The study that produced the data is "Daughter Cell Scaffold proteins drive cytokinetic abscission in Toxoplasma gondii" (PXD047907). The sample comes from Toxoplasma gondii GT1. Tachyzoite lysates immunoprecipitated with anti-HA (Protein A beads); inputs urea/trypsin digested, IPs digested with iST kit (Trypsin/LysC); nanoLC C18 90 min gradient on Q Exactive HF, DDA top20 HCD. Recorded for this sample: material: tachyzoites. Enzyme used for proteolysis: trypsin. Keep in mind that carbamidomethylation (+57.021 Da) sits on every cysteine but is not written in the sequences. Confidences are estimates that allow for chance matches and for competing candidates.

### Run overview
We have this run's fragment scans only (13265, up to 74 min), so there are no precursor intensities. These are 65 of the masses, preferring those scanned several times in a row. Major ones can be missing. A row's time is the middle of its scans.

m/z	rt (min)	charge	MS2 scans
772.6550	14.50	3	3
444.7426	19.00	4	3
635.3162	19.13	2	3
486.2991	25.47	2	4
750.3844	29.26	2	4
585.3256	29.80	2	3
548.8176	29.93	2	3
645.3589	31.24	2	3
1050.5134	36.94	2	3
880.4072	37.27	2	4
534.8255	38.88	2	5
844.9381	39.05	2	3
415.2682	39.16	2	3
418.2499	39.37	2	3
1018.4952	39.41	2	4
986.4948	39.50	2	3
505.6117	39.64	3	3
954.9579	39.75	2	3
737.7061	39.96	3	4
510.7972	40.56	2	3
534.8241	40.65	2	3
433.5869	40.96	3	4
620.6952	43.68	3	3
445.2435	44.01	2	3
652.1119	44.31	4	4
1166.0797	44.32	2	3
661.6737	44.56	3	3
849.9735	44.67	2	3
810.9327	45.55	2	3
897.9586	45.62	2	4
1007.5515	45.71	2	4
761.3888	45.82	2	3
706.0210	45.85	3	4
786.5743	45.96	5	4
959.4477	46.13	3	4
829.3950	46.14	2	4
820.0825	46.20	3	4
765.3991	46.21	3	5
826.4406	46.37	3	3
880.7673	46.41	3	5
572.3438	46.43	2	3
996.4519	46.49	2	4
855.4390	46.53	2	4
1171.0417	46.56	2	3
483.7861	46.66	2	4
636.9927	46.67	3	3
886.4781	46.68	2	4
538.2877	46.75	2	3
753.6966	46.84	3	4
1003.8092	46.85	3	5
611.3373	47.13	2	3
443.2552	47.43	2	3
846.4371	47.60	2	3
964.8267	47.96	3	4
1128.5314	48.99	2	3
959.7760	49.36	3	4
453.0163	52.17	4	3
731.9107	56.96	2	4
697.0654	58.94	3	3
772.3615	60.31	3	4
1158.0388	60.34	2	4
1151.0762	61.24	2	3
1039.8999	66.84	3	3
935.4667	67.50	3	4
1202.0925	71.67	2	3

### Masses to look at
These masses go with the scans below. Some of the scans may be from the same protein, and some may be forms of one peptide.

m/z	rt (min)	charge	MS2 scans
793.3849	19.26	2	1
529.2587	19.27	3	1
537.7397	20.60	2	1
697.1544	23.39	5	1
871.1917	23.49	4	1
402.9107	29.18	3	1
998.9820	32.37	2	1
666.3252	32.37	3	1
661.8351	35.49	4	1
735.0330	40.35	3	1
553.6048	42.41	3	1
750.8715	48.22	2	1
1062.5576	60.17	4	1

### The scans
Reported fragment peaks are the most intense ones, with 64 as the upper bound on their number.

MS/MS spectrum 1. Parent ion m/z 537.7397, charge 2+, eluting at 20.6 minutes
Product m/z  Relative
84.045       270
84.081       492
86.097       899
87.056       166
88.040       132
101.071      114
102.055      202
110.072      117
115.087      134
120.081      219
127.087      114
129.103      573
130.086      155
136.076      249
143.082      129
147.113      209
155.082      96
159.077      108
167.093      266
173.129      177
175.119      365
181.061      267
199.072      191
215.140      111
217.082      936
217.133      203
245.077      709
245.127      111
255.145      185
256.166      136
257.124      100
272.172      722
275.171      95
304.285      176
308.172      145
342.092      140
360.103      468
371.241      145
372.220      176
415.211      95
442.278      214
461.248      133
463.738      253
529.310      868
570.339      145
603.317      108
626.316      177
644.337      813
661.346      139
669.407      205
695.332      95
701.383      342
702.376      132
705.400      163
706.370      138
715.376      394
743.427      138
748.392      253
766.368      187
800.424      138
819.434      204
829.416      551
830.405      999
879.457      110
Candidates:
  DEDADSAVPR (prob. 0.99)
Identified fragments:
mz,ion
84.045,immonium E-H2O
88.040,a1
102.055,immonium E
159.077,internal SA
175.119,y1
217.082,a2
245.077,b2
255.145,y2-NH3
272.172,y2
342.092,b3-H2O
360.103,b3
371.241,y3
442.278,y4
529.310,y5
644.337,y6
715.376,y7
830.405,y8
Probably mixed in: AALASTVAQSR (2+, m/z 537.80): b2 143.082, b3 256.166, y4 461.248, y7 748.392, y8 819.434

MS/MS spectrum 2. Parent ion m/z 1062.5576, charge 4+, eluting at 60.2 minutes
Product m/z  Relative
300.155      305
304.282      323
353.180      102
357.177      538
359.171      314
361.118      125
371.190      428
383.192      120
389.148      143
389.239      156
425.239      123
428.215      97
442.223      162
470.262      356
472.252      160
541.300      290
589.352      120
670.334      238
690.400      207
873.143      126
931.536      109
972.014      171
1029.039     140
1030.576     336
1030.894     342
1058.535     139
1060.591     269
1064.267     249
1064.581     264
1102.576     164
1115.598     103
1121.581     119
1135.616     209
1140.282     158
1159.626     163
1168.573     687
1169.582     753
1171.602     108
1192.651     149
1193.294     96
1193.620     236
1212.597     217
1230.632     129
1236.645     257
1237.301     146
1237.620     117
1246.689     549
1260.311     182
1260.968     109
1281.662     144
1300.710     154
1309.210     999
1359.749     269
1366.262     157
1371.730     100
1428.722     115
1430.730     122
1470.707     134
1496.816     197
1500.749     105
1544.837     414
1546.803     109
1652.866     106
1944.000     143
Candidates:
  AVADLAECLDTPNFIPHITLLGGGFQHLSVEQITSLIEK (prob. 0.90)
Identified fragments:
mz,ion
300.155,internal ADL
353.180,internal EQI-H2O
357.177,b4
359.171,internal PNF
361.118,internal AEC
371.190,internal EQI
389.148,internal CLD
389.239,y3
470.262,b5
472.252,internal PNFI
541.300,b6
589.352,y5
670.334,b7
690.400,y6
873.143,y24³⁺
931.536,y8
972.014,y18²⁺
1060.591,y9
1135.616,y21²⁺
1193.294,y32³⁺
1193.620,y32³⁺ M+1
1246.689,y11
1300.710,y24-NH3²⁺
1309.210,y24²⁺
1359.749,y12
1496.816,y13
1544.837,y28²⁺
1652.866,y30²⁺

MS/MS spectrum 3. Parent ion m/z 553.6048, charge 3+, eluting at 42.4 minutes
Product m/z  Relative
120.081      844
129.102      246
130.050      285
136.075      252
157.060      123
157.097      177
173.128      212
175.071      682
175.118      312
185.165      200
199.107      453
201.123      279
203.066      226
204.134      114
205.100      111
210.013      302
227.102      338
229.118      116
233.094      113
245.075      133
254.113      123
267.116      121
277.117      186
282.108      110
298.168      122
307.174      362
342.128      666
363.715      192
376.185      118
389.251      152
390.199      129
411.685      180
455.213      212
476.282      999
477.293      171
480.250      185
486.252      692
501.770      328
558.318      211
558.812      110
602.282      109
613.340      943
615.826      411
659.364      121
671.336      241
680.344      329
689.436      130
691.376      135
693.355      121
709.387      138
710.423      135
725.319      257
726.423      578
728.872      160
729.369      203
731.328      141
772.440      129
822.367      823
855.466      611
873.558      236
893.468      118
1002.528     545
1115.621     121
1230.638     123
Candidates:
  DSPEDLFELHSTLR (prob. 0.99)
Identified fragments:
mz,ion
120.081,immonium F
175.071,a2
175.118,y1
199.107,internal PE-CO
201.123,internal DL-CO
203.066,b2
227.102,internal PE
229.118,internal DL
245.075,internal ED
277.117,internal FE
282.108,b3-H2O
298.168,y5-H2O²⁺
307.174,y5²⁺
342.128,internal PED
363.715,y6²⁺
376.185,internal DLF
389.251,y3
390.199,internal LFE
455.213,internal PEDL
476.282,y4
486.252,y12³⁺
501.770,y8²⁺
558.318,y9²⁺
602.282,internal PEDLF
613.340,y5
615.826,y10²⁺
671.336,y11-H2O²⁺
680.344,y11²⁺
726.423,y6
728.872,y12²⁺
729.369,y12²⁺ M+1
855.466,y7
1002.528,y8
1115.621,y9
1230.638,y10

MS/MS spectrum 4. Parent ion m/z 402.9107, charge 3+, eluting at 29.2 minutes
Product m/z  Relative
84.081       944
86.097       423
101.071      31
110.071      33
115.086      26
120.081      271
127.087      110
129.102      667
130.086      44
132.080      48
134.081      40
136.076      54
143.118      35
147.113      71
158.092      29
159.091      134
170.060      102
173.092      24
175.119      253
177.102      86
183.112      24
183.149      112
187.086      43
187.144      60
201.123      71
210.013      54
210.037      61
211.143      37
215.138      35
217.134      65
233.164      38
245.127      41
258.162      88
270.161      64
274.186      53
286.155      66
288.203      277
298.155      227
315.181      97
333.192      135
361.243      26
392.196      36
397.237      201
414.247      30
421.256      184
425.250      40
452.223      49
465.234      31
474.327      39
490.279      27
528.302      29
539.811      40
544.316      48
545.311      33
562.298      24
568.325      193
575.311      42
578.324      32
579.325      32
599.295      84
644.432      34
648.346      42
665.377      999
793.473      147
Candidates:
  KVWKPFFVR (prob. 0.99)
Identified fragments:
mz,ion
84.081,immonium K-NH3
120.081,immonium F
158.092,y1-NH3
159.091,immonium W
175.119,y1
211.143,b2-NH3
274.186,y2
333.192,y5²⁺
392.196,internal PFF
397.237,y6²⁺
414.247,b3
421.256,y3
490.279,y7²⁺
539.811,y8²⁺
568.325,y4
648.346,y5-NH3
665.377,y5
793.473,y6

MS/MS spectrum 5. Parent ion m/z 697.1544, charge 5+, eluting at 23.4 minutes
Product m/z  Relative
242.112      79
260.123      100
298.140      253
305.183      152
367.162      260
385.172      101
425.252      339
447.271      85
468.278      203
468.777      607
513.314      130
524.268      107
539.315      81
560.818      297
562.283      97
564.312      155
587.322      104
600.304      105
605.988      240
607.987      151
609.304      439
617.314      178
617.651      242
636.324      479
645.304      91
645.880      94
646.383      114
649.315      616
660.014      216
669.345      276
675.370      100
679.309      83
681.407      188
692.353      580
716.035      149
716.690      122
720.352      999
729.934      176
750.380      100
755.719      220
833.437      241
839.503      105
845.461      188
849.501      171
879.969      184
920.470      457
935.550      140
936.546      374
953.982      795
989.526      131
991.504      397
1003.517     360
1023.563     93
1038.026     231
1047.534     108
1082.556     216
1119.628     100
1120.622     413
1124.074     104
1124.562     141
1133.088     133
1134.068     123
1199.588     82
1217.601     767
Candidates:
  IRKPGEPAPSTRPSGSACGVSATPEASLASQESAK (prob. 0.90)
Identified fragments:
mz,ion
242.112,internal PSG
260.123,internal SAT
298.140,internal EPA
305.183,y3
385.172,internal PEAS
425.252,b8²⁺
562.283,y5
600.304,y12-H2O²⁺
609.304,y12²⁺
617.314,b18³⁺
617.651,b18³⁺ M+1
636.324,b19³⁺
649.315,y6
669.345,b20³⁺
681.407,b6
720.352,y7
755.719,b23³⁺
833.437,y8
845.461,b17²⁺
849.501,b8
920.470,y9
953.982,b19²⁺
991.504,y10
1003.517,b20²⁺
1038.026,b21-H2O²⁺
1082.556,b22²⁺
1124.074,b23-H2O²⁺
1124.562,b23-NH3²⁺
1199.588,y12-H2O
1217.601,y12

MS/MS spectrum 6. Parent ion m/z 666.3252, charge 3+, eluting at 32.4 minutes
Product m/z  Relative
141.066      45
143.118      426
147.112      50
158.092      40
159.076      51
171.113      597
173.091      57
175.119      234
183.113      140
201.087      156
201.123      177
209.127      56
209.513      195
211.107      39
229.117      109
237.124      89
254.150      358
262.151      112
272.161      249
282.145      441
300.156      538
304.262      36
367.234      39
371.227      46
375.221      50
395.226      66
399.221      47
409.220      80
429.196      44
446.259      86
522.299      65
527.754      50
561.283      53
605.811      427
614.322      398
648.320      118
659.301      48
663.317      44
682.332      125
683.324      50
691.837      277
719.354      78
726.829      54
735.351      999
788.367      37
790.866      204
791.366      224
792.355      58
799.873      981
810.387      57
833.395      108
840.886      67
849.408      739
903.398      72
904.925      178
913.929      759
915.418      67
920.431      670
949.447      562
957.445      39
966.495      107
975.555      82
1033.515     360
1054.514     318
Candidates:
  VAEVESGDRPFQCIYAR (prob. 0.99)
Identified fragments:
mz,ion
143.118,a2
158.092,y1-NH3
171.113,b2
173.091,internal AE-CO
175.119,y1
201.087,internal AE
201.123,internal EV-CO
211.107,internal EV-H2O
229.117,internal EV
272.161,a3
282.145,b3-H2O
300.156,b3
371.227,a4
399.221,b4
409.220,y3
429.196,internal AEVE
522.299,y4
527.754,y8²⁺
605.811,y9²⁺
663.317,y10²⁺
682.332,y5
683.324,y11-NH3²⁺
691.837,y11²⁺
726.829,y12-NH3²⁺
735.351,y12²⁺
790.866,y13-H2O²⁺
791.366,y13-NH3²⁺
799.873,y13²⁺
810.387,y6
840.886,y14-NH3²⁺
849.408,y14²⁺
904.925,y15-H2O²⁺
913.929,y15²⁺
949.447,y16²⁺
1054.514,y8

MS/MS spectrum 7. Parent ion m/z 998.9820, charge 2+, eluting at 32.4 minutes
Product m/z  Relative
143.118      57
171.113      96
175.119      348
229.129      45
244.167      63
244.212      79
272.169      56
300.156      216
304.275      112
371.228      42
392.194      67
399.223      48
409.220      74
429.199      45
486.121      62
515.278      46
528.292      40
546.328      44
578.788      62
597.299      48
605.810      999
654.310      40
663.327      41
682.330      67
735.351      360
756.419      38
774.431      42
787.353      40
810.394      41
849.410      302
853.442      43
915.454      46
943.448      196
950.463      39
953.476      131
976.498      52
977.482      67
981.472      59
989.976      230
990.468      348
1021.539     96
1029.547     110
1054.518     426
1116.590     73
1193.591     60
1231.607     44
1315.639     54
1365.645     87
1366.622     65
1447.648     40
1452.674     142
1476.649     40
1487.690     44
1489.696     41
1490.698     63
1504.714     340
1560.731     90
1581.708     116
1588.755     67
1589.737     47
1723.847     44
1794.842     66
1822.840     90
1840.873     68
Same neutral mass as scan 6, in a different charge state and at about the same time. Recurring here: that scan's y3, y5, y6, y8, y9²⁺, y10²⁺, y12²⁺ and y14²⁺.
Candidates:
  VAEVESGDRPFQCIYAR (prob. 0.99)
Identified fragments:
mz,ion
143.118,a2
171.113,b2
175.119,y1
229.129,y2-NH3
300.156,b3
371.228,a4
392.194,y3-NH3
399.223,b4
409.220,y3
429.199,internal AEVE
605.810,y9²⁺
654.310,b7-H2O
663.327,y10²⁺
682.330,y5
735.351,y12²⁺
787.353,b8
810.394,y6
849.410,y14²⁺
915.454,a9
943.448,b9
989.976,parent-H2O²⁺
990.468,parent-NH3²⁺
1054.518,y8
1193.591,y9-NH3
1315.639,b12
1365.645,y11-NH3
1452.674,y12-NH3
1581.708,y13-NH3
1588.755,b14
1794.842,a16
1822.840,b16

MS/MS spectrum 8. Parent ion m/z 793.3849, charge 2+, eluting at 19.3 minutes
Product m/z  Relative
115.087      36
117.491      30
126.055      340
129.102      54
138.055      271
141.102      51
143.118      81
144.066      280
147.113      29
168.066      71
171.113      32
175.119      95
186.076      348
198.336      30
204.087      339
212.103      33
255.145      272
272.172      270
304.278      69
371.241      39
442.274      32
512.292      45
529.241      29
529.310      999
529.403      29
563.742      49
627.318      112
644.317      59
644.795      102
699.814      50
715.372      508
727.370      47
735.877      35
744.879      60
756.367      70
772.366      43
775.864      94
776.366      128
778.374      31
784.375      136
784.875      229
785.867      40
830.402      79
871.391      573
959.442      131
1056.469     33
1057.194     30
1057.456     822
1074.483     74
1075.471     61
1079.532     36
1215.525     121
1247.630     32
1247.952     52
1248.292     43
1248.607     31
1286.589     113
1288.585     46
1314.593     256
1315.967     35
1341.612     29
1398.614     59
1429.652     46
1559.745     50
Relative to scan 1, the neutral mass is about 511.29 Da heavier. The peaks in common include that scan's y1, y2, y3, y4, y5, y7 and y8. Moved by the same mass: scan 1's b2 to 756.367 (b8 here), b3 to 871.391 (b9 here).
Candidates:
  AVGGARDEDADSAVPR (prob. 0.99)
Identified fragments:
mz,ion
143.118,a2
171.113,b2
175.119,y1
255.145,y2-NH3
272.172,y2
371.241,y3
442.274,y4
512.292,b6
529.310,y5
563.742,b12-H2O²⁺
627.318,b7
699.814,y14-NH3²⁺
715.372,y7
756.367,b8
784.375,parent-H2O²⁺
784.875,parent-NH3²⁺
830.402,y8
871.391,b9
959.442,y9
1056.469,y10-H2O
1057.456,b11
1074.483,y10
1215.525,b13
1314.593,b14
1341.612,y13-NH3
1398.614,y14-NH3

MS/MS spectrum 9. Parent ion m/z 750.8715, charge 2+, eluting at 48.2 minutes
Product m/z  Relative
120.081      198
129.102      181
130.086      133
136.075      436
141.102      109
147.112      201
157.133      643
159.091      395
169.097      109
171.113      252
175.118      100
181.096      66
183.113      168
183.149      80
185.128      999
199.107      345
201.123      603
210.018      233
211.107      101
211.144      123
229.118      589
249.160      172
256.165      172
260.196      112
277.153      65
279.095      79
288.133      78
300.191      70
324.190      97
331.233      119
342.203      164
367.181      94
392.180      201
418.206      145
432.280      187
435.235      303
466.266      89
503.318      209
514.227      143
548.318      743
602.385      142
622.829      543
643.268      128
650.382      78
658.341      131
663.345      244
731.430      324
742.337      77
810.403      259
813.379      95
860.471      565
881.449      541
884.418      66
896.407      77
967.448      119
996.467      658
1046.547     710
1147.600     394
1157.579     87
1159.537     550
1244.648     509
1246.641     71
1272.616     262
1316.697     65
Candidates:
  EVLYDAFDLPYR (prob. 0.99)
Identified fragments:
mz,ion
120.081,immonium F
136.075,immonium Y
175.118,y1
201.123,a2
211.107,b2-H2O
229.118,b2
324.190,b3-H2O
342.203,b3
392.180,internal LYD
418.206,y3-NH3
435.235,y3
548.318,y4
663.345,y5
810.403,y6
881.449,y7
996.467,y8
1159.537,y9
1272.616,y10
Probably mixed in: ALAPTWEEVATALK (2+, m/z 750.41): y1 147.112, b2 185.128, b3 256.165, y2 260.196, y3 331.233, y4 432.280, y5 503.318, y6 602.385, y7 731.430, y8 860.471, y9 1046.547, y10 1147.600, y11 1244.648

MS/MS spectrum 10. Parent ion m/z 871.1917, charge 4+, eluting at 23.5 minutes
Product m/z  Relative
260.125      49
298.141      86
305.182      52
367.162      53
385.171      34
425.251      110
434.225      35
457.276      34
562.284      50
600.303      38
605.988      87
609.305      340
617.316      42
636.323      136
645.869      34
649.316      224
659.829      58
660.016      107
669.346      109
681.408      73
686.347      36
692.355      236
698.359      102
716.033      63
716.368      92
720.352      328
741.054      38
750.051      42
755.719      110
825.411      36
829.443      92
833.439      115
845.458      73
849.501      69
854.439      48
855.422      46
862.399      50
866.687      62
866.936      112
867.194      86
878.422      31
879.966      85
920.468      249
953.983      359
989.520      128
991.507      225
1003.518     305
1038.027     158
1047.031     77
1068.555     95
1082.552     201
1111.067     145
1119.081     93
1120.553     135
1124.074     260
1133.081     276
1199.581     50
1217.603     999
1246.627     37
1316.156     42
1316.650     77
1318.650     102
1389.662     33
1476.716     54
The same neutral mass as scan 5, in a different charge state and at about the same time. The peaks in common include scan 5's y5, y6, y7, y8, y9, y10, y12 and y12²⁺.
Candidates:
  IRKPGEPAPSTRPSGSACGVSATPEASLASQESAK (prob. 0.99)
Identified fragments:
mz,ion
260.125,internal SAT
298.141,internal EPA
305.182,y3
385.171,internal PEAS
425.251,b8²⁺
434.225,y4
562.284,y5
600.303,y12-H2O²⁺
609.305,y12²⁺
617.316,b18³⁺
636.323,b19³⁺
645.869,b12²⁺
649.316,y6
659.829,y13²⁺
669.346,b20³⁺
681.408,b6
686.347,y14-H2O²⁺
698.359,b21³⁺
720.352,y7
755.719,b23³⁺
833.439,y8
845.458,b17²⁺
849.501,b8
866.687,parent-H2O⁴⁺
866.936,parent-NH3⁴⁺
867.194,parent-NH3⁴⁺ M+1
878.422,y27³⁺
920.468,y9
953.983,b19²⁺
991.507,y10
1003.518,b20²⁺
1038.027,b21-H2O²⁺
1047.031,b21²⁺
1082.552,b22²⁺
1120.553,y11
1124.074,b23-H2O²⁺
1133.081,b23²⁺
1217.603,y12
1316.156,b27-H2O²⁺
1316.650,b27-NH3²⁺
1318.650,y13
1476.716,y15

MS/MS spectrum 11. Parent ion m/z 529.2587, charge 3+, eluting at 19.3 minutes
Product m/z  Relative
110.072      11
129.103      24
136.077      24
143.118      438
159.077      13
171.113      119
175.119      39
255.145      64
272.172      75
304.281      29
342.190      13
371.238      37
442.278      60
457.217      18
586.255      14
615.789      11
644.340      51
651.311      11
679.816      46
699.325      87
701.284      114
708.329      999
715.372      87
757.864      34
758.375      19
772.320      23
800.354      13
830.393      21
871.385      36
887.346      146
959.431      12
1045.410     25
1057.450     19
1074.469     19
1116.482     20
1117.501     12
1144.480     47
Same neutral mass as scan 8, in a different charge state and at about the same time. Shared peaks include scan 8's y1, y2, y3, y4, y7, y8, y9 and y10.
Candidates:
  AVGGARDEDADSAVPR (prob. 0.99)
Identified fragments:
mz,ion
143.118,a2
159.077,internal SA
171.113,b2
175.119,y1
255.145,y2-NH3
272.172,y2
342.190,internal GGAR
371.238,y3
442.278,y4
615.789,y11²⁺
644.340,y6
651.311,y12²⁺
679.816,y13²⁺
699.325,y14-H2O²⁺
708.329,y14²⁺
715.372,y7
757.864,y15²⁺
830.393,y8
871.385,b9
959.431,y9
1057.450,b11
1074.469,y10
1144.480,b12

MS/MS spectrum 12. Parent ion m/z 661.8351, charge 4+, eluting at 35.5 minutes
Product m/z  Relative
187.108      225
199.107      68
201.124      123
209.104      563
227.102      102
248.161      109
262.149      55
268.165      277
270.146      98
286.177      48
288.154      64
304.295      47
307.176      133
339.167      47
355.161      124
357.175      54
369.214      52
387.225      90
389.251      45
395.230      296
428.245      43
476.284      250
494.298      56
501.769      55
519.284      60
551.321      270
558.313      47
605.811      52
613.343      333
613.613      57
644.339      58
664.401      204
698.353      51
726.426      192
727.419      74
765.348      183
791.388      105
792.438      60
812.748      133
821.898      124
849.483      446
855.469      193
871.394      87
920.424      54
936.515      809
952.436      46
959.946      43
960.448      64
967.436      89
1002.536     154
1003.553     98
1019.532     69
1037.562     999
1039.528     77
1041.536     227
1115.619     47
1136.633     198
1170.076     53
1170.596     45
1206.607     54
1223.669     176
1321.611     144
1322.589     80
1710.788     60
Against scan 3, this peptide measures about 985.52 Da heavier. The peaks in common include that scan's y5, y5²⁺, y6, y7, y8, y8²⁺, y9 and y9²⁺.
Candidates:
  HAPEQPGIRDSPEDLFELHSTLR (prob. 0.90)
Identified fragments:
mz,ion
209.104,b2
268.165,internal PGI
307.176,y5²⁺
355.161,internal PEQ
389.251,y3
428.245,y7²⁺
476.284,y4
501.769,y8²⁺
558.313,y9²⁺
613.343,y5
726.426,y6
765.348,b14²⁺
812.748,y21³⁺
821.898,b15²⁺
855.469,y7
959.946,b17²⁺
960.448,b17²⁺ M+1
1002.536,y8
1041.536,y18²⁺
1115.619,y9
1170.076,y20²⁺

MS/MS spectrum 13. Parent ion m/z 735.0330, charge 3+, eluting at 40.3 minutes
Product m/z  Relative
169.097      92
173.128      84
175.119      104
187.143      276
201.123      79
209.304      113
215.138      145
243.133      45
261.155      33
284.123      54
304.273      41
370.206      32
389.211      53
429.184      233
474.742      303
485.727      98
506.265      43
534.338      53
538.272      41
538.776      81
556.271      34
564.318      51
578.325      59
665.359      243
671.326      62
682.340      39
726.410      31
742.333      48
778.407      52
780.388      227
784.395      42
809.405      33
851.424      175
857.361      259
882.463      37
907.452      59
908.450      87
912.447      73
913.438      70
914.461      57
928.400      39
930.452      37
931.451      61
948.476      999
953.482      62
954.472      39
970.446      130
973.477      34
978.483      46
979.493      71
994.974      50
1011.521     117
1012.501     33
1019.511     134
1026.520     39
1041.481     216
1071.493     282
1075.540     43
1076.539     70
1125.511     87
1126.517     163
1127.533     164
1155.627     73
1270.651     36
Candidates:
  TLPGSKDADADLAPADTFLER (prob. 0.90)
Identified fragments:
mz,ion
169.097,internal AP
175.119,y1
187.143,a2
215.138,b2
243.133,internal LE
284.123,internal PAD
370.206,internal PGSK
474.742,y8²⁺
556.271,internal PGSKDA
564.318,y4
665.359,y5
682.340,b7-NH3
780.388,y6
851.424,y7
931.451,y8-NH3
948.476,y8
994.974,y19²⁺
1019.511,y9
1071.493,b11

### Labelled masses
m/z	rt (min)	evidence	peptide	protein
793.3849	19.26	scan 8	AVGGARDEDADSAVPR	Cyclic phosphodiesterase-like protein (S7V0M9)
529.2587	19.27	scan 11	AVGGARDEDADSAVPR	Cyclic phosphodiesterase-like protein (S7V0M9)
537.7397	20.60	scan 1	DEDADSAVPR	Cyclic phosphodiesterase-like protein (S7V0M9)
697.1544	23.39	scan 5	IRKPGEPAPSTRPSGSACGVSATPEASLASQESAK	Cyclic phosphodiesterase-like protein (S7V0M9)
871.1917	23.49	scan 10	IRKPGEPAPSTRPSGSACGVSATPEASLASQESAK	Cyclic phosphodiesterase-like protein (S7V0M9)
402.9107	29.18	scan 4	KVWKPFFVR	Cyclic phosphodiesterase-like protein (S7V0M9)
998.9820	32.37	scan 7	VAEVESGDRPFQCIYAR	Cyclic phosphodiesterase-like protein (S7V0M9)
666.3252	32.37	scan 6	VAEVESGDRPFQCIYAR	Cyclic phosphodiesterase-like protein (S7V0M9)
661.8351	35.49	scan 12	HAPEQPGIRDSPEDLFELHSTLR	Cyclic phosphodiesterase-like protein (S7V0M9)
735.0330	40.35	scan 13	TLPGSKDADADLAPADTFLER	Cyclic phosphodiesterase-like protein (S7V0M9)
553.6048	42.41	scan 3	DSPEDLFELHSTLR	Cyclic phosphodiesterase-like protein (S7V0M9)
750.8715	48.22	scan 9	EVLYDAFDLPYR	Cyclic phosphodiesterase-like protein (S7V0M9)
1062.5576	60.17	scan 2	AVADLAECLDTPNFIPHITLLGGGFQHLSVEQITSLIEK	Cyclic phosphodiesterase-like protein (S7V0M9)

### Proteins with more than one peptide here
- Scans 1, 2, 3, 4, 5, 6, 7, 8, 9, 10, 11, 12 and 13: 10 peptides of Cyclic phosphodiesterase-like protein (TGGT1_249780, S7V0M9). These scans cover residues 52-106, 110-205 and 254-274 of its 328 residues.